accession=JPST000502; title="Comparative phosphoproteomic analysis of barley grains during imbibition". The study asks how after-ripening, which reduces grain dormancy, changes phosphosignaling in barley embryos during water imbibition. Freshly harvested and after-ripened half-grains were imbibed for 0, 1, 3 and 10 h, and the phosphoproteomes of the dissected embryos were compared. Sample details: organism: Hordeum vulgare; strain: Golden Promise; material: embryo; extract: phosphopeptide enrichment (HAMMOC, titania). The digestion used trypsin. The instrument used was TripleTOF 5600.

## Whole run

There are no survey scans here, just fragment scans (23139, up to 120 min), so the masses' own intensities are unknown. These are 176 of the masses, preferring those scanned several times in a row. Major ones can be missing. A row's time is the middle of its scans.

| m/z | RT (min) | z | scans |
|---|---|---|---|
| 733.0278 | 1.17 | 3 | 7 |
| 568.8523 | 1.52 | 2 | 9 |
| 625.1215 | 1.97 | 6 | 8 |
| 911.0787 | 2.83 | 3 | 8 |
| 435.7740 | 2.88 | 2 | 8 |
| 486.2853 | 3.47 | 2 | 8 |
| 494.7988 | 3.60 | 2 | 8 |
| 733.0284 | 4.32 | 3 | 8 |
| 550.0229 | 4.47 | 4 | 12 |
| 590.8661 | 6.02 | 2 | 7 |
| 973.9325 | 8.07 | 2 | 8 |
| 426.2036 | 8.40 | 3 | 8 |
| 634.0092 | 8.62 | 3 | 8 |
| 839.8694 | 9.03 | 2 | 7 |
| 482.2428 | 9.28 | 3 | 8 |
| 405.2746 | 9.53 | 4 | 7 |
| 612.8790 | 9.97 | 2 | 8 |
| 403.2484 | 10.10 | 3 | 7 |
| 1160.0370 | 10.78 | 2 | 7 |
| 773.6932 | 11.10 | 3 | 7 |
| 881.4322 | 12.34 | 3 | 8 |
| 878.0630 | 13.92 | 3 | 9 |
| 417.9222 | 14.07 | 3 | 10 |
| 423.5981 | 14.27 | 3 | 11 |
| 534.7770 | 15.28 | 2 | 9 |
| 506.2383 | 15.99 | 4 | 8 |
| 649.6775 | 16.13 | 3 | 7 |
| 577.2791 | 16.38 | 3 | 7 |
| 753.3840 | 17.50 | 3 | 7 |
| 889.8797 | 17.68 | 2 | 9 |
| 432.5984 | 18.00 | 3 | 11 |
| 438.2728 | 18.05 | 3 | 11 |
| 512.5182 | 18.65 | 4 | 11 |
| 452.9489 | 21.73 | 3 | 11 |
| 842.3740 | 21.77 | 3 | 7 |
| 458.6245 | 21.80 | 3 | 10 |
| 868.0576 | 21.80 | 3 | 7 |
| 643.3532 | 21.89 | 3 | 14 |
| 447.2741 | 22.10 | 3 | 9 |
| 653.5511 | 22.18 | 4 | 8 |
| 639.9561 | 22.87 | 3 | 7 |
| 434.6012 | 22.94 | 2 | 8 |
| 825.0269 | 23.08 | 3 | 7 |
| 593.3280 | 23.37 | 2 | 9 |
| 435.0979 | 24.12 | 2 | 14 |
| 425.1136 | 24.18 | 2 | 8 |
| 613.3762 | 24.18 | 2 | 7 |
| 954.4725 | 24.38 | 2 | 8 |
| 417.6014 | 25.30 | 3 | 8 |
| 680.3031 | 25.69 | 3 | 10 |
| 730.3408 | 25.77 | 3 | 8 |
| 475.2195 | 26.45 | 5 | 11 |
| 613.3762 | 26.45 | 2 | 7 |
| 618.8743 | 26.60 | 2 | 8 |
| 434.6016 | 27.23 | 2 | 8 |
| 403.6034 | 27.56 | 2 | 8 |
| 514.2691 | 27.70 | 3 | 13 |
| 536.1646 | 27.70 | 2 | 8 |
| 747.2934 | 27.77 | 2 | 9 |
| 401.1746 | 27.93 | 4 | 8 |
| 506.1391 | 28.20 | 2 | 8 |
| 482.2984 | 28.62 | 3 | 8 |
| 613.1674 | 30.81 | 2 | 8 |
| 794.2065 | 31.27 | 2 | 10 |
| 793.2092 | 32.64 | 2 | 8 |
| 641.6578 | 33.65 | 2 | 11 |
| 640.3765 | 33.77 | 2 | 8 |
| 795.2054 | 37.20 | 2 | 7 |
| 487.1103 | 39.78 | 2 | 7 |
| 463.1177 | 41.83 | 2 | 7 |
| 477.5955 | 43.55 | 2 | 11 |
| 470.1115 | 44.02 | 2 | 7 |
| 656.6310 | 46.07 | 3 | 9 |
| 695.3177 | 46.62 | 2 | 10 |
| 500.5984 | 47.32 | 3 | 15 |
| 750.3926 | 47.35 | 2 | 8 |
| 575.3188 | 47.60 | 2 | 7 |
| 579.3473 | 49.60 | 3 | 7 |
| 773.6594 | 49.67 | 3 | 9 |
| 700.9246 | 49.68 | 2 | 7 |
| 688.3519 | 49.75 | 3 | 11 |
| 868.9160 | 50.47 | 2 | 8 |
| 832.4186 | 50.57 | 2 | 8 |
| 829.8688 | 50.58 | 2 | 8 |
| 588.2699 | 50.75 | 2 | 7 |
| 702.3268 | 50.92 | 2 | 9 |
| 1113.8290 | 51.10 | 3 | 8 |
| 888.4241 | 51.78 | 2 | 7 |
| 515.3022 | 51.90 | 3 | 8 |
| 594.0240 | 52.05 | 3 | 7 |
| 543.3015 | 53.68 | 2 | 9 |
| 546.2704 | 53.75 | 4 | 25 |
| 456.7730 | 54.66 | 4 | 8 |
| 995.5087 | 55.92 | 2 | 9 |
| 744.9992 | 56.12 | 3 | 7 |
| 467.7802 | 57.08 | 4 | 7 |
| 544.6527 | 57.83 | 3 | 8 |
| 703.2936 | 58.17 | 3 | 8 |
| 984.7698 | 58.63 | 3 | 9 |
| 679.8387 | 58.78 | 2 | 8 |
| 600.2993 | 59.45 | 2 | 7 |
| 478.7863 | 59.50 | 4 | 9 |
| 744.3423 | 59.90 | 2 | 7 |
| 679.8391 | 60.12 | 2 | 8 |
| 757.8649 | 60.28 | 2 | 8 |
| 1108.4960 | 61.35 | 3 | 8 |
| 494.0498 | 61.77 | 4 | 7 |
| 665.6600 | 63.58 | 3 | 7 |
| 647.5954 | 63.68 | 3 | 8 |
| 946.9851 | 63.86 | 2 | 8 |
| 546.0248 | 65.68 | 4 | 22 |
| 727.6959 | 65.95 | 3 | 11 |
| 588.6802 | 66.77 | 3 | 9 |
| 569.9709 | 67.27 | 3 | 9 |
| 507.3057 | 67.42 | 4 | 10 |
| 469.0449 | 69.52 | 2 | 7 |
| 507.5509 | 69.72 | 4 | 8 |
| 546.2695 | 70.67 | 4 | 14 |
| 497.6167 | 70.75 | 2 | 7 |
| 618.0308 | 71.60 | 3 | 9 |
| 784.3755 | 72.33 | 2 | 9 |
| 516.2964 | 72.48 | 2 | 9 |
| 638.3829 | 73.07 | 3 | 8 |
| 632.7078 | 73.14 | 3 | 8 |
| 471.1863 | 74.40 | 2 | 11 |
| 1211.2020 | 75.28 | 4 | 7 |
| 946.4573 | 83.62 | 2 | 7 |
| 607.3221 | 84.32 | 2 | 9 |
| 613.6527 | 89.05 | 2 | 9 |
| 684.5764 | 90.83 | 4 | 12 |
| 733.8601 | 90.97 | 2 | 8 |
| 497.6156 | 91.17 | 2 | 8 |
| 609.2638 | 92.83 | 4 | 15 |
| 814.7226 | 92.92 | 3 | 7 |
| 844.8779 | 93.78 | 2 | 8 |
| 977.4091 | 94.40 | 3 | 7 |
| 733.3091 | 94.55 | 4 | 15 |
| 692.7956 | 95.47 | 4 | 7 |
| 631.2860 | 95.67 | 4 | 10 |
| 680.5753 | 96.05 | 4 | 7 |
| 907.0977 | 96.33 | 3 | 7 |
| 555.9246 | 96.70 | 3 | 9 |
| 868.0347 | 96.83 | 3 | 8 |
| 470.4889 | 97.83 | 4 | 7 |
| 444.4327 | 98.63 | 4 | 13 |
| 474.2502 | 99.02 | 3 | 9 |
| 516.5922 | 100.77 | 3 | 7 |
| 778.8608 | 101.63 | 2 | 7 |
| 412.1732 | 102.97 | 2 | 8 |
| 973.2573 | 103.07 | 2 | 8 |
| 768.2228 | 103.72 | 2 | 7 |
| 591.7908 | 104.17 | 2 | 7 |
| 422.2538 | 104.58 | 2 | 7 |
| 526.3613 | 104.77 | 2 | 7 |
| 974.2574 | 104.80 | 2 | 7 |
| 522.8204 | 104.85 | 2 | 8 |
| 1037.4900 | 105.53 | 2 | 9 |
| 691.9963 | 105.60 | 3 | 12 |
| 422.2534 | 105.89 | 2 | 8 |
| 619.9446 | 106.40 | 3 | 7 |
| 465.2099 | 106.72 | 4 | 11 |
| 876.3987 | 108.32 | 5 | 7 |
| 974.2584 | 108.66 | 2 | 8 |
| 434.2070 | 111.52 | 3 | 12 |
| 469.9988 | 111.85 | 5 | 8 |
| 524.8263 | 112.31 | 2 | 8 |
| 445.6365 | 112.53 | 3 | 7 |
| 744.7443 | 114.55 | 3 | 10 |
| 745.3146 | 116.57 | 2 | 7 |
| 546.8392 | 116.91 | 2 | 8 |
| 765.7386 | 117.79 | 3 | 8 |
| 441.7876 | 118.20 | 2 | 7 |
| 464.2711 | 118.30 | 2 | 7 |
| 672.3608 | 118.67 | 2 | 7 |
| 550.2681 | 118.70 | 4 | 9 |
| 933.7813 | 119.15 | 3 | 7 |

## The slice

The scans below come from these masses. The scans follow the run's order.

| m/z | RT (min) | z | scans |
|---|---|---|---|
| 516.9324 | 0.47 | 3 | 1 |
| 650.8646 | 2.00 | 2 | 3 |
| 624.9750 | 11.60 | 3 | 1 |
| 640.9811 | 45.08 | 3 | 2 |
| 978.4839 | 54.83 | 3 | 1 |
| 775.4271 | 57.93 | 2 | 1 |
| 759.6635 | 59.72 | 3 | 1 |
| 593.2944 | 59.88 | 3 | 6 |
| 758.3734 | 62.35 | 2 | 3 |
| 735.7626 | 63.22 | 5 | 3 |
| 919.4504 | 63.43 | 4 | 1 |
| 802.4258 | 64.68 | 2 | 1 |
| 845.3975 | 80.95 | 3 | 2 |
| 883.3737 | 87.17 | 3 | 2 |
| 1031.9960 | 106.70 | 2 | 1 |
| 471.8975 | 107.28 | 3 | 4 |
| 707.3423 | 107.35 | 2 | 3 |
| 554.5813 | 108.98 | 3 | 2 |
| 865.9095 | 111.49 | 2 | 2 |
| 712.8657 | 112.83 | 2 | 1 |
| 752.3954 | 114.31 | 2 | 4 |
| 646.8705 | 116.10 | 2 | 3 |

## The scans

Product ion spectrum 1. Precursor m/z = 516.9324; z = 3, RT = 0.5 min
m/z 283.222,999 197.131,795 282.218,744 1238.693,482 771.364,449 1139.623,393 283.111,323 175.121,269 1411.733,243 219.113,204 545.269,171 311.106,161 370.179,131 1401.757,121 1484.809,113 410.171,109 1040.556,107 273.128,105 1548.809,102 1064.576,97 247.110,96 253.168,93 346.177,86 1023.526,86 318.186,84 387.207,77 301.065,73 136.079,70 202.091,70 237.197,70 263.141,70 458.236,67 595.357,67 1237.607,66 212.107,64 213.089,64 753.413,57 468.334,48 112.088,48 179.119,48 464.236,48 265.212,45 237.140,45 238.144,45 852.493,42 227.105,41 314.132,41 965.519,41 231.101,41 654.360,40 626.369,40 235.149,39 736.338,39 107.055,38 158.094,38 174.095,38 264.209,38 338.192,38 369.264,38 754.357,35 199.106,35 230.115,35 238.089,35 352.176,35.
Matched peaks: 1238.693 [y_11], 771.364 [y_7], 1139.623 [y_10], 283.111 [a_2], 175.121 [y_1], 545.269 [y_5], 311.106 [b_2], 370.179 [y_3-NH3], 1401.757 [y_12], 410.171 [b_3], 1040.556 [y_9], 247.110 [b_2-CH4SO], 346.177 [b_3-CH4SO], 1023.526 [y_9-NH3], 136.079 [imm Y], 458.236 [y_4], 112.088 [imm R-NH3], 464.236 [y_8++], 158.094 [y_1-NH3], 369.264 [int. VLR]
Best candidate: M(+15.99)YVVLRPESAPDR, 99%

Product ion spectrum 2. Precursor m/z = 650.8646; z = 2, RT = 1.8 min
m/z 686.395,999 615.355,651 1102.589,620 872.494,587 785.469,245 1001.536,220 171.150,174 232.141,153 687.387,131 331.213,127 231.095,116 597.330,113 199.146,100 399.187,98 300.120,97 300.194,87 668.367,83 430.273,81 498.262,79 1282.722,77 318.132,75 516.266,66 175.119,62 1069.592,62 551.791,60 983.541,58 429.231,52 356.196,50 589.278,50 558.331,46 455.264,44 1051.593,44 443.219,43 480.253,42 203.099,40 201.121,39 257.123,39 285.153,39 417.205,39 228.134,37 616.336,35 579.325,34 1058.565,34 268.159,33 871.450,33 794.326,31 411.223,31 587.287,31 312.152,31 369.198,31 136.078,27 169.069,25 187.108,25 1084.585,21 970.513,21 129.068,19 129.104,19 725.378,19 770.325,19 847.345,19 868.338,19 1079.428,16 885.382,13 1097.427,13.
Matched peaks: 686.395 [y_7], 615.355 [y_6], 1102.589 [y_11], 872.494 [y_9], 785.469 [y_8], 1001.536 [y_10], 171.150 [a_2], 232.141 [y_2], 331.213 [y_3], 231.095 [int. TE], 597.330 [b_6-H2O], 199.146 [b_2], 300.194 [b_3], 668.367 [b_7-H2O], 430.273 [y_4], 498.262 [b_5-H2O], 516.266 [b_5], 175.119 [y_1], 1069.592 [b_11], 551.791 [y_11++], 983.541 [y_10-H2O], 429.231 [b_4], 558.331 [y_5], 1051.593 [b_11-H2O], 201.121 [int. VT], 257.123 [int. AGQ], 285.153 [int. GQV], 228.134 [int. QV], 871.450 [b_9], 411.223 [b_4-H2O], 187.108 [int. SV], 1084.585 [y_11-H2O], 970.513 [b_10], 725.378 [b_8-H2O]
Best candidate: VVTESVAGQVVGR, 99%

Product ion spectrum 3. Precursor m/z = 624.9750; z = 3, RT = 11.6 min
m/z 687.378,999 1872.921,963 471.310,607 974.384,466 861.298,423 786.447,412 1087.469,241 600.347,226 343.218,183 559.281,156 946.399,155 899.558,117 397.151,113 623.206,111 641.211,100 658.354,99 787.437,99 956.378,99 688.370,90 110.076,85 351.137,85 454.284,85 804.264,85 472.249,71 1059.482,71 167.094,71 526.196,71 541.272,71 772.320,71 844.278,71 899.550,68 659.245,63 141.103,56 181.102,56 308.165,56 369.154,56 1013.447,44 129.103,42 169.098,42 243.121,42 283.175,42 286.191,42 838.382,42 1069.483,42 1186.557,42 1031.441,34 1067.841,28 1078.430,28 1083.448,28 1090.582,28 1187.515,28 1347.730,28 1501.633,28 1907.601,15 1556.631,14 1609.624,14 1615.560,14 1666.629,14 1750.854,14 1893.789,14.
Matched peaks: 687.378 [y_6], 1872.921 [parent], 471.310 [y_4], 974.384 [b_9], 861.298 [b_8], 786.447 [y_7], 1087.469 [b_10], 600.347 [y_5], 397.151 [b_4], 623.206 [b_6-H2O], 641.211 [b_6], 956.378 [b_9-H2O], 454.284 [y_4-NH3], 804.264 [b_7], 526.196 [b_5], 141.103 [int. PA-CO], 369.154 [a_4], 129.103 [y_1-H2O], 169.098 [int. PA], 286.191 [y_2-NH3], 1186.557 [b_11], 1347.730 [y_12]
Best candidate: SDGHEDYGLLVSEPARK, 99%

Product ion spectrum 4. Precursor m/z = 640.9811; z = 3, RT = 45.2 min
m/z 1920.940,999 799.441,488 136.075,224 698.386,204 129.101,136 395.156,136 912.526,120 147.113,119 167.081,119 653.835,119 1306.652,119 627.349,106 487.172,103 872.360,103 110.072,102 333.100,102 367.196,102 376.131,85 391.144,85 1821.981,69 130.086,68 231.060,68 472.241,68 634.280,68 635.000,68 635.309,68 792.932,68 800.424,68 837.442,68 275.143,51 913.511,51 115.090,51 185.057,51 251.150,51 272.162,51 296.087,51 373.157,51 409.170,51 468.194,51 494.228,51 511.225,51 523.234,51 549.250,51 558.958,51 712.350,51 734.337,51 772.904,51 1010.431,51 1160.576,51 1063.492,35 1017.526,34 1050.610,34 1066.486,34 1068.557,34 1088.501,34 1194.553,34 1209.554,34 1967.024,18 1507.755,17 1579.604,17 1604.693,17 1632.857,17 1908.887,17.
Matched peaks: 799.441 [y_7], 136.075 [imm Y], 698.386 [y_6], 129.101 [y_1-H2O], 912.526 [y_8], 147.113 [y_1], 653.835 [y_11++], 1306.652 [y_11], 627.349 [y_5], 487.172 [b_4], 872.360 [b_7], 110.072 [imm H], 367.196 [y_3], 130.086 [y_1-NH3], 231.060 [b_2], 635.309 [parent-NH3+++], 837.442 [y_14-NH3++], 772.904 [y_13-H2O++]
Best candidate: DDQQKPC(+57.02)HLTAFLGYK, 99%

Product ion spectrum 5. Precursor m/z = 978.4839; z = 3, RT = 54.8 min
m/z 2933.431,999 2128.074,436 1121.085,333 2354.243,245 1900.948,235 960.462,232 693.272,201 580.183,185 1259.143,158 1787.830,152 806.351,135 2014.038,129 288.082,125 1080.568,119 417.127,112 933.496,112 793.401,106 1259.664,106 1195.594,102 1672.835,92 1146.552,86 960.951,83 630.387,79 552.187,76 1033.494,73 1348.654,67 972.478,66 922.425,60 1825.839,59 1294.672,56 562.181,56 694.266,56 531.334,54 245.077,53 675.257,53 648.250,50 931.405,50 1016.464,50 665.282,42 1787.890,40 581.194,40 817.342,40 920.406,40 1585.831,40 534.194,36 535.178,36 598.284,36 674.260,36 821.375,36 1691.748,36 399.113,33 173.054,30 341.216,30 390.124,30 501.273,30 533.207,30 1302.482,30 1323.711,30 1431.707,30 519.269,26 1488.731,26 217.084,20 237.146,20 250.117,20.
Matched peaks: 2933.431 [parent], 2128.074 [y_20], 1121.085 [y_21++], 2354.243 [y_22], 1900.948 [y_18], 693.272 [b_6], 580.183 [b_5], 1259.143 [y_23++], 1787.830 [y_17], 806.351 [b_7], 2014.038 [y_19], 288.082 [b_3], 1080.568 [y_10], 417.127 [b_4], 933.496 [y_9], 793.401 [y_15++], 1195.594 [y_11], 1672.835 [y_16], 1146.552 [b_10], 630.387 [y_6], 1033.494 [b_9], 1348.654 [b_12], 972.478 [parent-H2O+++], 1294.672 [y_12], 562.181 [b_5-H2O], 531.334 [y_5], 245.077 [int. DE], 675.257 [b_6-H2O], 1016.464 [b_9-NH3], 665.282 [a_6], 920.406 [b_8], 399.113 [b_4-H2O], 173.054 [b_2], 341.216 [int. LIN], 1431.707 [y_13], 1488.731 [y_14]
Best candidate: DGDEYLINLIDSPGHVDFSSEVTAALR, 90%

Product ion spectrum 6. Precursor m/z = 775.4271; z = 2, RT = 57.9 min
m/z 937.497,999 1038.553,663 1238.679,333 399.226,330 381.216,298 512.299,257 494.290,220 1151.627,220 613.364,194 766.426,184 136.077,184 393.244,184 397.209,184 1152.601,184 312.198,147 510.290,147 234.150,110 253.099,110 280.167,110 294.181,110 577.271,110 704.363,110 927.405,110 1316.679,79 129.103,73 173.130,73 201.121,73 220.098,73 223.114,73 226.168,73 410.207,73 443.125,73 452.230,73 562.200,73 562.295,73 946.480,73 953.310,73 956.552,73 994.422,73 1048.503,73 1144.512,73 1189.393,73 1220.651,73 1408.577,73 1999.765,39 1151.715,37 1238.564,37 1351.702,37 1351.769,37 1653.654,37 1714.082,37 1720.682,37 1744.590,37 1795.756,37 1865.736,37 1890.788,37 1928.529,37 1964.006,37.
Matched peaks: 937.497 [y_9], 1038.553 [y_10], 1238.679 [y_12], 399.226 [b_4], 381.216 [b_4-H2O], 512.299 [b_5], 494.290 [b_5-H2O], 1151.627 [y_11], 613.364 [b_6], 766.426 [parent-H2O++], 136.077 [imm Y], 397.209 [y_3], 312.198 [b_3], 510.290 [y_4], 234.150 [y_2], 294.181 [b_3-H2O], 129.103 [y_1-H2O], 1220.651 [y_12-H2O], 1351.769 [y_13]
Best candidate: TPLSITPGSSVLYSK, 99%

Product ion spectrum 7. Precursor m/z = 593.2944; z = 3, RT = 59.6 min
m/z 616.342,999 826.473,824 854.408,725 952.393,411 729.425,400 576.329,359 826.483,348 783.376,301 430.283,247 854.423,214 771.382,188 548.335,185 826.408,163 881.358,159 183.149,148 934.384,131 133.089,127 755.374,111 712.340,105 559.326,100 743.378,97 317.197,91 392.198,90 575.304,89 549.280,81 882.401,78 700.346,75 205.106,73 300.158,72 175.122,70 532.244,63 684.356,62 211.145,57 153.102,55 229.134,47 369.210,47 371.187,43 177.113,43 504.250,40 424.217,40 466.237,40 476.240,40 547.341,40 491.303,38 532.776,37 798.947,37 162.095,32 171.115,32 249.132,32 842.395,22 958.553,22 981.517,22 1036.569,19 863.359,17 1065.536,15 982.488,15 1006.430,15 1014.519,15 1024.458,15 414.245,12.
Matched peaks: 616.342 [y_6], 952.393 [b_8], 729.425 [y_7], 826.483 [y_8], 783.376 [b_7-H3PO4], 430.283 [y_4], 854.423 [b_8-H3PO4], 881.358 [b_7], 183.149 [int. PL-CO], 934.384 [b_8-H2O], 712.340 [b_6-H3PO4], 559.326 [y_5], 317.197 [y_3], 392.198 [b_7-H3PO4++], 549.280 [b_5-H3PO4], 700.346 [int. PPRDYA], 300.158 [y_6-NH3++], 175.122 [y_1], 211.145 [int. PL], 229.134 [y_2-NH3], 476.240 [b_9-H3PO4++], 532.776 [b_10-H3PO4++], 798.947 [y_15++], 171.115 [int. LG], 863.359 [b_7-H2O]
Best candidate: T(+79.97)PPRDYAAPLGELAAR, 99%

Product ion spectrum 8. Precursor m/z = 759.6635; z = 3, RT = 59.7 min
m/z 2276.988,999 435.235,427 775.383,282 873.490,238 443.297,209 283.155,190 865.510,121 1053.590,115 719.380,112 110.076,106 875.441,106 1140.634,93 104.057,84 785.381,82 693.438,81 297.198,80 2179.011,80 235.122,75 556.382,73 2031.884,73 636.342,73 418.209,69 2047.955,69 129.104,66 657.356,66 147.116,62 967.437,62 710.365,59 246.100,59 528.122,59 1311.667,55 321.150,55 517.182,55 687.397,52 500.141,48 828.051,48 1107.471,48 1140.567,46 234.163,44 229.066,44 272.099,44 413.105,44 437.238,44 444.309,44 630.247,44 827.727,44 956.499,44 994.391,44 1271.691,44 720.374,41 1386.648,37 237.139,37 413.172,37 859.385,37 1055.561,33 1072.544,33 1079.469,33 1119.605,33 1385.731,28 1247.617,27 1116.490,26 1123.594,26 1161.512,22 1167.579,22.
Matched peaks: 2276.988 [parent], 775.383 [y_14++], 443.297 [y_4], 865.510 [y_8], 1053.590 [y_10], 875.441 [y_16++], 1140.634 [y_11], 693.438 [y_6], 556.382 [y_5], 2031.884 [y_18], 636.342 [y_12++], 2047.955 [y_19-H3PO4], 129.104 [y_1-H2O], 528.122 [b_4], 229.066 [b_2-NH3], 630.247 [b_6-H3PO4], 1123.594 [y_11-NH3]
Best candidate: MNS(+79.97)DSIYDMSGMTAHLPAKK, 95%

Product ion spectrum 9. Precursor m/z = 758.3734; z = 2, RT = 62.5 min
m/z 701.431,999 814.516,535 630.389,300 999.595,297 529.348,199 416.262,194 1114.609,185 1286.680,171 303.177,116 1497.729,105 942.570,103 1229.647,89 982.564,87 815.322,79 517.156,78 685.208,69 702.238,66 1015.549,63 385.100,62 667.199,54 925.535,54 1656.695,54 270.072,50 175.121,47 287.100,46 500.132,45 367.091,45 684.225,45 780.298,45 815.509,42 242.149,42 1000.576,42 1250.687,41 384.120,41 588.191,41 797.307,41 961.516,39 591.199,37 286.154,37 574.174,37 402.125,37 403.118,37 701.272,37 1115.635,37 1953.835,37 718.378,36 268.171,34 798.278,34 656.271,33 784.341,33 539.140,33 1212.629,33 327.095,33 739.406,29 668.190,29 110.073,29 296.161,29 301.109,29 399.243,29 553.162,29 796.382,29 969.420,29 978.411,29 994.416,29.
Matched peaks: 701.431 [y_6], 814.516 [y_7], 630.389 [y_5], 999.595 [y_9], 529.348 [y_4], 416.262 [y_3], 1114.609 [y_10], 1286.680 [y_12], 303.177 [y_2], 942.570 [y_8], 1229.647 [y_11], 982.564 [y_9-NH3], 815.322 [b_8], 517.156 [b_5], 685.208 [b_7-NH3], 702.238 [b_7], 385.100 [b_4-NH3], 925.535 [y_8-NH3], 270.072 [b_3-NH3], 175.121 [y_1], 287.100 [b_3], 500.132 [b_5-NH3], 684.225 [b_7-H2O], 242.149 [int. QI], 384.120 [b_4-H2O], 797.307 [b_8-H2O], 286.154 [y_2-NH3], 574.174 [b_6], 402.125 [b_4], 798.278 [b_8-NH3], 1212.629 [y_11-NH3], 399.243 [y_3-NH3]
Best candidate: NN(+0.98)GDDGQIATLLQR, 85% or N(+0.98)NGDDGQIATLLQR, 10%

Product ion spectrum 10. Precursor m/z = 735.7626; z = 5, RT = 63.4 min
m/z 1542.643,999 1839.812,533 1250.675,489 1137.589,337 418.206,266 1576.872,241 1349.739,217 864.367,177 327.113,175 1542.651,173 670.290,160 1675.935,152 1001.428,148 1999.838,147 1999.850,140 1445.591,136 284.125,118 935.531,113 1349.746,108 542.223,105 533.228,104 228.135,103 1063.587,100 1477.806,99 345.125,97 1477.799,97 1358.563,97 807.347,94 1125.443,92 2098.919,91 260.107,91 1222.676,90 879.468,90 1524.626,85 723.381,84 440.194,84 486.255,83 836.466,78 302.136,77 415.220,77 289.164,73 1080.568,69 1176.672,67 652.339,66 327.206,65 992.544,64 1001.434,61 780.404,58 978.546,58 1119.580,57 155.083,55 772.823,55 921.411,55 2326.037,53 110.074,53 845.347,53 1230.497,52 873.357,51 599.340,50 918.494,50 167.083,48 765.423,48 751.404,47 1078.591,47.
Matched peaks: 1542.643 [y_16], 1839.812 [y_19], 1250.675 [b_13], 1137.589 [b_12], 418.206 [y_4], 1576.872 [b_16], 1349.739 [b_14], 864.367 [y_8], 327.113 [int. C(+57.02)PS-H2O], 670.290 [y_6], 1675.935 [b_17], 1001.428 [y_9], 1999.838 [y_20], 1445.591 [y_15], 284.125 [b_3-H2O], 533.228 [y_5], 228.135 [int. VQ], 345.125 [int. C(+57.02)PS], 1477.799 [b_15], 1358.563 [y_14], 807.347 [y_7], 2098.919 [y_21], 260.107 [int. VC(+57.02)], 1222.676 [a_13], 1524.626 [y_16-H2O], 486.255 [b_5], 302.136 [b_3], 415.220 [b_4], 289.164 [y_3], 1080.568 [b_11], 1119.580 [b_12-H2O], 155.083 [b_2-H2O], 2326.037 [y_23], 110.074 [imm H], 1230.497 [y_12], 599.340 [b_6], 918.494 [b_18++]
Best candidate: ATEIAIVTHGSGIVQVVC(+57.02)PSIPSGAGGDHGHHDEGGR, 99%

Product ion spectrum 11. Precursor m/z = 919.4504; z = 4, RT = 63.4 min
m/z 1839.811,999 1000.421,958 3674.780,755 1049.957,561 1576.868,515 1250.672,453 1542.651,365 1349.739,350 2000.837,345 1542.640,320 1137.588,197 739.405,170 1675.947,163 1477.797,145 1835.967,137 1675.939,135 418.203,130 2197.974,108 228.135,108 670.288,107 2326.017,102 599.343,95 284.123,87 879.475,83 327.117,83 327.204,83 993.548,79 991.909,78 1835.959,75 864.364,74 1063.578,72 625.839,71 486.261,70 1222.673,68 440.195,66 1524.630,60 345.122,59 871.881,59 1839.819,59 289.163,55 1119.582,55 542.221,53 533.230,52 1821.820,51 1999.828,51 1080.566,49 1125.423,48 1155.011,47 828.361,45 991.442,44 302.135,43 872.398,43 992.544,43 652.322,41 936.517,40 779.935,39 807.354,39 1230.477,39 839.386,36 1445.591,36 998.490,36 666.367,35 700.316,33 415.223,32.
Same neutral mass as scan 10, at another charge and at about the same time. Recurring here: scan 10's y_6, y_7, y_8, y_15, y_16, y_19, y_20 and y_23.
Matched peaks: 1839.811 [y_19], 1000.421 [y_20++], 3674.780 [parent], 1049.957 [y_21++], 1576.868 [b_16], 1250.672 [b_13], 1349.739 [b_14], 1542.640 [y_16], 1137.588 [b_12], 739.405 [b_15++], 1477.797 [b_15], 1835.967 [b_18], 1675.939 [b_17], 418.203 [y_4], 2197.974 [y_22], 228.135 [int. VQ], 670.288 [y_6], 2326.017 [y_23], 599.343 [b_6], 284.123 [b_3-H2O], 327.204 [int. VQV], 993.548 [b_10], 991.909 [y_20-NH3++], 864.364 [y_8], 625.839 [b_13++], 486.261 [b_5], 1222.673 [a_13], 1524.630 [y_16-H2O], 345.122 [int. C(+57.02)PS], 871.881 [y_18++], 289.163 [y_3], 1119.582 [b_12-H2O], 533.230 [y_5], 1821.820 [y_19-H2O], 1999.828 [y_20], 1080.566 [b_11], 1155.011 [y_23-NH3++], 828.361 [y_17++], 302.135 [b_3], 936.517 [b_9], 779.935 [b_16-H2O++], 807.354 [y_7], 1445.591 [y_15], 666.367 [b_14-H2O++], 700.316 [y_21+++], 415.223 [b_4]
Best candidate: ATEIAIVTHGSGIVQVVC(+57.02)PSIPSGAGGDHGHHDEGGR, 99%

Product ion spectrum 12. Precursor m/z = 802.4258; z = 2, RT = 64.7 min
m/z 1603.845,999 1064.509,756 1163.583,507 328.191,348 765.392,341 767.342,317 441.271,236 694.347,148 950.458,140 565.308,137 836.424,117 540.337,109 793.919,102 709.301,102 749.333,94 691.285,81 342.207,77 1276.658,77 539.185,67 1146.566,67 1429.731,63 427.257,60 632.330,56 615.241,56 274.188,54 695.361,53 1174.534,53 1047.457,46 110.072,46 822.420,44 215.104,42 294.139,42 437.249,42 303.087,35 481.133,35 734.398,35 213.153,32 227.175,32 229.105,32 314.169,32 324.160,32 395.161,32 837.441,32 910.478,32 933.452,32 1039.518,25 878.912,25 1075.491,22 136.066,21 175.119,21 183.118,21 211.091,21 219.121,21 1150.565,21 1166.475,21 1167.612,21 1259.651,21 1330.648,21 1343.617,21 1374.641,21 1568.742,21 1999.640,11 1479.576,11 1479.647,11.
Matched peaks: 1603.845 [parent], 1064.509 [y_9], 1163.583 [y_10], 328.191 [b_3], 765.392 [y_6], 441.271 [b_4], 694.347 [y_5], 950.458 [y_8], 565.308 [y_4], 836.424 [y_7], 540.337 [b_5], 793.919 [parent-NH3++], 1276.658 [y_11], 1146.566 [y_10-NH3], 1429.731 [b_13], 274.188 [y_2], 822.420 [b_8-NH3], 215.104 [b_2], 437.249 [y_3], 227.175 [int. IL], 933.452 [y_8-NH3], 175.119 [y_1], 1150.565 [b_11-NH3], 1167.612 [b_11], 1259.651 [y_11-NH3], 1330.648 [b_12]
Best candidate: VDILVNNAAEQYVR, 99%

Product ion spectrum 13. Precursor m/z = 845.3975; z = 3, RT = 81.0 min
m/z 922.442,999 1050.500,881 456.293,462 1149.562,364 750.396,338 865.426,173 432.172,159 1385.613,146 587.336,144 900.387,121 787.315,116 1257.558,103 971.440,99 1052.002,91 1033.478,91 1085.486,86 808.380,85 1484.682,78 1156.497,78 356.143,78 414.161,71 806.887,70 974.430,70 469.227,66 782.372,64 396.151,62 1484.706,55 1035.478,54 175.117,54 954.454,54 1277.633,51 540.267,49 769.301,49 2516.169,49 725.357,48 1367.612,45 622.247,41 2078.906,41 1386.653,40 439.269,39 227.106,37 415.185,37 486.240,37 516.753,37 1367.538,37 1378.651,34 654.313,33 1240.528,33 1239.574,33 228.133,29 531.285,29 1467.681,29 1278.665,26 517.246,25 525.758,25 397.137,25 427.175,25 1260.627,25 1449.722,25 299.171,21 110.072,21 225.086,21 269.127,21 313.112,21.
Matched peaks: 922.442 [y_8], 1050.500 [y_9], 456.293 [y_4], 1149.562 [y_10], 750.396 [y_6], 865.426 [y_7], 432.172 [b_5], 1385.613 [b_14], 587.336 [y_5], 900.387 [b_9], 787.315 [b_8], 1257.558 [b_13], 971.440 [b_10], 1052.002 [y_19++], 1033.478 [y_9-NH3], 1085.486 [b_11], 1484.682 [b_15], 1156.497 [b_12], 356.143 [int. PEE], 414.161 [b_5-H2O], 469.227 [int. PEEL], 782.372 [y_14++], 175.117 [y_1], 1277.633 [y_11], 540.267 [int. PEELA], 769.301 [b_8-H2O], 725.357 [y_13++], 1367.612 [b_14-H2O], 2078.906 [b_20], 439.269 [y_4-NH3], 415.185 [int. STPE], 516.753 [y_9-H2O++], 1378.651 [y_12], 1240.528 [b_13-NH3], 228.133 [int. QV], 1467.681 [b_15-NH3], 517.246 [y_9-NH3++], 525.758 [y_9++], 1260.627 [y_11-NH3], 1449.722 [y_13], 299.171 [int. LAN], 313.112 [b_4-H2O]
Best candidate: AGDSTPEELANATQVQGDYMPIAR, 99%

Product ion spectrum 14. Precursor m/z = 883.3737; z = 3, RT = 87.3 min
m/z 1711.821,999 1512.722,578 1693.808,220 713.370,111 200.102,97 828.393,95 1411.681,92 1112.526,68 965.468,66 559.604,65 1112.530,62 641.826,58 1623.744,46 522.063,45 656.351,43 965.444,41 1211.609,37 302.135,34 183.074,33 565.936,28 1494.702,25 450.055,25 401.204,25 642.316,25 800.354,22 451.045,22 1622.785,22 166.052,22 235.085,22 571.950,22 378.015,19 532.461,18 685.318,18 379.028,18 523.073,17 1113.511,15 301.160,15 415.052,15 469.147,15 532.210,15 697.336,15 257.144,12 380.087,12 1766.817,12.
Matched peaks: no ion series assigned
Best candidate: not identified

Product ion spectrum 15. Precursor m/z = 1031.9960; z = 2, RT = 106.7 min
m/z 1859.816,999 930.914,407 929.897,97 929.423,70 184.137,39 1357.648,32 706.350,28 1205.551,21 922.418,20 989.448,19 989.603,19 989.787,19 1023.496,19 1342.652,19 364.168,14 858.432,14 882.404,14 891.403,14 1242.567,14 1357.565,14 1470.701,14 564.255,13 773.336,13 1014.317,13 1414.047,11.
Matched peaks: 1859.816 [b_17], 1357.648 [b_12], 706.350 [y_7], 1205.551 [y_12], 1023.496 [parent-NH3++], 364.168 [y_3], 858.432 [b_7], 882.404 [y_16++], 1470.701 [b_13]
Best candidate: VTVHHFHGNNVDLGTAC(+57.02)GK, 85%

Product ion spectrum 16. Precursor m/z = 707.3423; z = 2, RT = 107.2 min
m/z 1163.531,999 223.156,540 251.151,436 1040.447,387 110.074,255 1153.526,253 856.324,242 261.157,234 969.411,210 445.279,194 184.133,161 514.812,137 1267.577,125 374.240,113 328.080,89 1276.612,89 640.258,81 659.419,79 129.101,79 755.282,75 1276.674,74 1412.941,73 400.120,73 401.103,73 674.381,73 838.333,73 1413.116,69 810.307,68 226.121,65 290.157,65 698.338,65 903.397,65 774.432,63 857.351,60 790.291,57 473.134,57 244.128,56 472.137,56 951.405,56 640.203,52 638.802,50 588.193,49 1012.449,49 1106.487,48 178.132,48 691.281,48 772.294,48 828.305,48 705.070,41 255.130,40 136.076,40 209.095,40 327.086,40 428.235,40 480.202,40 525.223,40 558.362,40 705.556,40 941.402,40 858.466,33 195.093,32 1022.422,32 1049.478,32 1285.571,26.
Matched peaks: 1163.531 [y_11], 223.156 [a_2], 251.151 [b_2], 1040.447 [b_10], 110.074 [imm H], 1153.526 [b_11], 856.324 [b_8], 261.157 [y_2], 969.411 [b_9], 445.279 [y_4], 1267.577 [b_12], 374.240 [y_3], 1276.612 [y_12], 640.258 [b_6], 659.419 [y_6], 129.101 [y_1-H2O], 755.282 [b_7], 290.157 [b_3-H2O], 698.338 [parent-H2O++], 774.432 [y_7], 244.128 [y_2-NH3], 951.405 [b_9-H2O], 638.802 [y_12++], 1012.449 [a_10], 525.223 [b_5], 558.362 [y_5], 1022.422 [b_10-H2O], 1049.478 [y_9]
Best candidate: HIGGC(+57.02)DDTLALNK, 50% or HIGGC(+57.02)DDTIALNK, 50%

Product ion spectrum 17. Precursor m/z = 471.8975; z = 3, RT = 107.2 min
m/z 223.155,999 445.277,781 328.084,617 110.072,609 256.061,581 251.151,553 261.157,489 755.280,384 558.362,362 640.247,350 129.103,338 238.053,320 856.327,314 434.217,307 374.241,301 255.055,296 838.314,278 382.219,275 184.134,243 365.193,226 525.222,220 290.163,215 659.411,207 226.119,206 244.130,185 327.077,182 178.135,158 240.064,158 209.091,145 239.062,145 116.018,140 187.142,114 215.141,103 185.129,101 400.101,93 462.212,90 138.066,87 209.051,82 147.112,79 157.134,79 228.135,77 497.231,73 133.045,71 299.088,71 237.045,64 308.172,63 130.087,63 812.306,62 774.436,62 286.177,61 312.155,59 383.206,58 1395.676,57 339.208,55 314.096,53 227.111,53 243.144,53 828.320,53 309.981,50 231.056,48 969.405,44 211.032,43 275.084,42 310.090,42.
Matched peaks: 223.155 [a_2], 445.277 [y_4], 110.072 [imm H], 251.151 [b_2], 261.157 [y_2], 755.280 [b_7], 558.362 [y_5], 640.247 [b_6], 129.103 [y_1-H2O], 856.327 [b_8], 374.241 [y_3], 838.314 [b_8-H2O], 365.193 [b_4], 525.222 [b_5], 290.163 [b_3-H2O], 659.411 [y_6], 244.130 [y_2-NH3], 215.141 [int. TL], 185.129 [int. LA], 147.112 [y_1], 157.134 [int. LA-CO], 228.135 [int. LN], 497.231 [a_5], 308.172 [b_3], 130.087 [y_1-NH3], 774.436 [y_7], 286.177 [int. TLA], 243.144 [y_2-H2O], 969.405 [b_9]
Best candidate: HIGGC(+57.02)DDTLALNK, 50% or HIGGC(+57.02)DDTIALNK, 50%

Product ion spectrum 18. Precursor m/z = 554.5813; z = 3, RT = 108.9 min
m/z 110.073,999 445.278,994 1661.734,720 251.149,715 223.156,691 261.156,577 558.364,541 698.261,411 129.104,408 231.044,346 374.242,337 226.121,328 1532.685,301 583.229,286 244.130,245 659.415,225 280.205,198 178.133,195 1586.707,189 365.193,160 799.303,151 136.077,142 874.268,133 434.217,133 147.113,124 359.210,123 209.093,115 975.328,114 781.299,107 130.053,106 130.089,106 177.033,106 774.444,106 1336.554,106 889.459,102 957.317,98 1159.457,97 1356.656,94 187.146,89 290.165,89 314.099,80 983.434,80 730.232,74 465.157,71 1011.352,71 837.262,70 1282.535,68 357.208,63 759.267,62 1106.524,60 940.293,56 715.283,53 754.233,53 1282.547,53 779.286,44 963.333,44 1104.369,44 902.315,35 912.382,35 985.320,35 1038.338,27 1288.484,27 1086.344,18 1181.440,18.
Matched peaks: 110.073 [imm H], 445.278 [y_4], 1661.734 [parent], 251.149 [b_2], 223.156 [a_2], 261.156 [y_2], 558.364 [y_5], 129.104 [y_1-H2O], 374.242 [y_3], 244.130 [y_2-NH3], 659.415 [y_6], 365.193 [b_4], 147.113 [y_1], 130.089 [y_1-NH3], 774.444 [y_7], 1336.554 [y_10-H2O], 889.459 [y_8], 290.165 [b_3-H2O], 357.208 [y_3-NH3], 1104.369 [b_8], 985.320 [b_7-H2O], 1288.484 [b_10], 1086.344 [b_8-H2O]
Best candidate: HIGGC(+305.07)DDTLALNK, 70% or HIGGC(+305.07)DDTIALNK, 20%

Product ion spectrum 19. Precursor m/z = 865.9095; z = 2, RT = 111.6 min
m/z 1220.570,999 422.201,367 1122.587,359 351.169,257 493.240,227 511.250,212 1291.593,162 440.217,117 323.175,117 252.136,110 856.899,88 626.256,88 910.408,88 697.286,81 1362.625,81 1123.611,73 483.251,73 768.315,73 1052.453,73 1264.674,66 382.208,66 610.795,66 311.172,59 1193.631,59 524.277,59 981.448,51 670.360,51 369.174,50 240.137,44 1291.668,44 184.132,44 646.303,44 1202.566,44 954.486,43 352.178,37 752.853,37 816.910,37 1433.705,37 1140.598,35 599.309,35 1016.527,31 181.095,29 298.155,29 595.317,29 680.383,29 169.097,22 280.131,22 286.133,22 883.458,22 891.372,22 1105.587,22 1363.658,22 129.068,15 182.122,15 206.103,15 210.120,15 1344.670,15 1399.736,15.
Matched peaks: 1220.570 [y_14], 422.201 [b_5-H2O], 1122.587 [y_14-H3PO4], 351.169 [b_4-H2O], 493.240 [b_6-H2O], 511.250 [b_6], 1291.593 [y_15], 440.217 [b_5], 856.899 [parent-H2O++], 626.256 [y_6], 910.408 [y_10], 697.286 [y_7], 1362.625 [y_16], 483.251 [a_6], 768.315 [y_8], 1264.674 [y_16-H3PO4], 382.208 [int. PAAAA], 610.795 [y_14++], 311.172 [int. PAAA], 1193.631 [y_15-H3PO4], 981.448 [y_11], 670.360 [y_8-H3PO4], 369.174 [b_4], 646.303 [y_15++], 1202.566 [y_14-H2O], 954.486 [y_12-H3PO4], 752.853 [y_18++], 816.910 [parent-H3PO4++], 1433.705 [y_17], 599.309 [y_7-H3PO4], 1016.527 [b_13-H2O], 169.097 [int. PA], 280.131 [b_3-H2O], 883.458 [y_11-H3PO4]
Best candidate: EPAAAAPAAAAAAAGAS(+79.97)PSK, 55% or EPAAAAPAAAAAAAGASPS(+79.97)K, 40%

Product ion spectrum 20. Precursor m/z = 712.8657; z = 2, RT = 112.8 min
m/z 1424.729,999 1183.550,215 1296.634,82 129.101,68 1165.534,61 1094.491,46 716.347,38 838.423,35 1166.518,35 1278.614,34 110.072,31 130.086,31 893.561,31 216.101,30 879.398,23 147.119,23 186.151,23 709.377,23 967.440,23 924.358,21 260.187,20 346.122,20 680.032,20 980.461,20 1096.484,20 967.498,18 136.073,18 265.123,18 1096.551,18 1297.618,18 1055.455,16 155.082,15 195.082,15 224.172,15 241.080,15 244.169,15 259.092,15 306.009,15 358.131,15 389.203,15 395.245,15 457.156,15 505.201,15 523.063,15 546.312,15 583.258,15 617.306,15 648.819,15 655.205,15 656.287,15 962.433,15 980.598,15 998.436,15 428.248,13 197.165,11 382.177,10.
Matched peaks: 1424.729 [parent], 1183.550 [y_10], 1296.634 [y_11], 129.101 [y_1-H2O], 1165.534 [b_10], 1094.491 [b_9], 716.347 [b_6], 838.423 [y_7], 1166.518 [y_10-NH3], 1278.614 [b_11], 130.086 [y_1-NH3], 879.398 [b_7], 709.377 [y_6], 346.122 [int. SEE], 980.461 [b_8], 136.073 [imm Y], 224.172 [b_2-H2O], 648.819 [y_11++], 962.433 [b_8-H2O], 428.248 [y_4-NH3]
Best candidate: KISEEEYTNAIK, 99%

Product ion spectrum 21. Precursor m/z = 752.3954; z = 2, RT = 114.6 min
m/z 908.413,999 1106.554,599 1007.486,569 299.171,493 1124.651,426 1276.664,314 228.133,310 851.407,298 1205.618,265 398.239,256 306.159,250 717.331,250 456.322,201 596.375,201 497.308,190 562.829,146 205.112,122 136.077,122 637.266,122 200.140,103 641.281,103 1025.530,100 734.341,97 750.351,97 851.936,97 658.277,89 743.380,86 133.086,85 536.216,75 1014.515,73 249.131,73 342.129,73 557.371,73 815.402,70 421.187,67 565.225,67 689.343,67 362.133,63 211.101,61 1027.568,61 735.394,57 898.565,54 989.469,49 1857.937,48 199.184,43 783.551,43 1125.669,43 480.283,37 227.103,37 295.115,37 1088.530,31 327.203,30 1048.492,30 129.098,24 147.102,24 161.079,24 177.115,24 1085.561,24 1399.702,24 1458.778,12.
Matched peaks: 908.413 [y_8], 1106.554 [y_10], 1007.486 [y_9], 299.171 [b_3], 1276.664 [y_12], 228.133 [b_2], 851.407 [y_7], 1205.618 [y_11], 398.239 [b_4], 306.159 [y_2], 596.375 [b_6], 497.308 [b_5], 637.266 [y_5], 200.140 [a_2], 750.351 [y_6], 743.380 [parent-H2O++], 536.216 [y_4], 421.187 [y_3], 989.469 [y_9-H2O], 480.283 [b_5-NH3], 1088.530 [y_10-H2O]
Best candidate: NIAVVVGTITDDMR, 99%

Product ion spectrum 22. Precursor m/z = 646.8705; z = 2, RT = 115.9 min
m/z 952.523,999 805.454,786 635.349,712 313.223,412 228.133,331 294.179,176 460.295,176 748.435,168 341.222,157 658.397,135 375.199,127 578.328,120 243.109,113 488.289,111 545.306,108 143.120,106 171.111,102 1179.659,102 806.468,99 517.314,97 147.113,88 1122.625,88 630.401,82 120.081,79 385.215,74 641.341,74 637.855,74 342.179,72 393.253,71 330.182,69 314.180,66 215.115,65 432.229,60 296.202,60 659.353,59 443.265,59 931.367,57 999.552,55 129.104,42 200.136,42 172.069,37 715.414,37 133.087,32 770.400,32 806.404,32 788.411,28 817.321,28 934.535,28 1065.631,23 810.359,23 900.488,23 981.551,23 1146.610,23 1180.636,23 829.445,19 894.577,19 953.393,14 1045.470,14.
Matched peaks: 952.523 [y_10], 805.454 [y_9], 635.349 [y_7], 313.223 [a_4], 228.133 [b_3], 294.179 [y_2], 748.435 [y_8], 341.222 [b_4], 658.397 [b_7], 375.199 [int. GGIF], 578.328 [y_6], 243.109 [int. GGGA], 488.289 [b_5], 545.306 [b_6], 143.120 [a_2], 171.111 [b_2], 1179.659 [y_13], 517.314 [a_6], 147.113 [y_1], 1122.625 [y_12], 120.081 [imm F], 637.855 [parent-H2O++], 393.253 [y_3], 999.552 [b_12], 200.136 [a_3], 172.069 [int. GGG], 715.414 [b_8], 900.488 [b_11], 981.551 [b_12-H2O], 1146.610 [b_13], 829.445 [b_10]
Best candidate: LGGIFGIGGGAVFK, 99%

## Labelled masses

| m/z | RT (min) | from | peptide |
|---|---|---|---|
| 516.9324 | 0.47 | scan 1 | M(+15.99)YVVLRPESAPDR |
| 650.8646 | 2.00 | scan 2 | VVTESVAGQVVGR |
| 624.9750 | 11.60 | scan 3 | SDGHEDYGLLVSEPARK |
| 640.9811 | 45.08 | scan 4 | DDQQKPC(+57.02)HLTAFLGYK |
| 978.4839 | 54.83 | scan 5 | DGDEYLINLIDSPGHVDFSSEVTAALR |
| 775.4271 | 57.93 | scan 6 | TPLSITPGSSVLYSK |
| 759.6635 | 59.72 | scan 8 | MNS(+79.97)DSIYDMSGMTAHLPAKK |
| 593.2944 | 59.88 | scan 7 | T(+79.97)PPRDYAAPLGELAAR |
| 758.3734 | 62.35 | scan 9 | NN(+0.98)GDDGQIATLLQR (site uncertain) |
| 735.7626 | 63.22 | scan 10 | ATEIAIVTHGSGIVQVVC(+57.02)PSIPSGAGGDHGHHDEGGR |
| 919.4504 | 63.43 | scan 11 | ATEIAIVTHGSGIVQVVC(+57.02)PSIPSGAGGDHGHHDEGGR |
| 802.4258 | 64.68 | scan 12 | VDILVNNAAEQYVR |
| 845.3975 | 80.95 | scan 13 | AGDSTPEELANATQVQGDYMPIAR |
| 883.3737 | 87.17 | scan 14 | unassigned |
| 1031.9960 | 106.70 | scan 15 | VTVHHFHGNNVDLGTAC(+57.02)GK |
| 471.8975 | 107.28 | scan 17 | HIGGC(+57.02)DDTLALNK (I or L uncertain) |
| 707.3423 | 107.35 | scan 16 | HIGGC(+57.02)DDTLALNK (I or L uncertain) |
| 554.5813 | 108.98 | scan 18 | HIGGC(+305.07)DDTLALNK (I or L uncertain) |
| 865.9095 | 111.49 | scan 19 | EPAAAAPAAAAAAAGAS(+79.97)PSK (site uncertain) |
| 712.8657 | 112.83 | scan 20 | KISEEEYTNAIK |
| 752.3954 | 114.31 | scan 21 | NIAVVVGTITDDMR |
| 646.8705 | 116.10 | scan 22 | LGGIFGIGGGAVFK |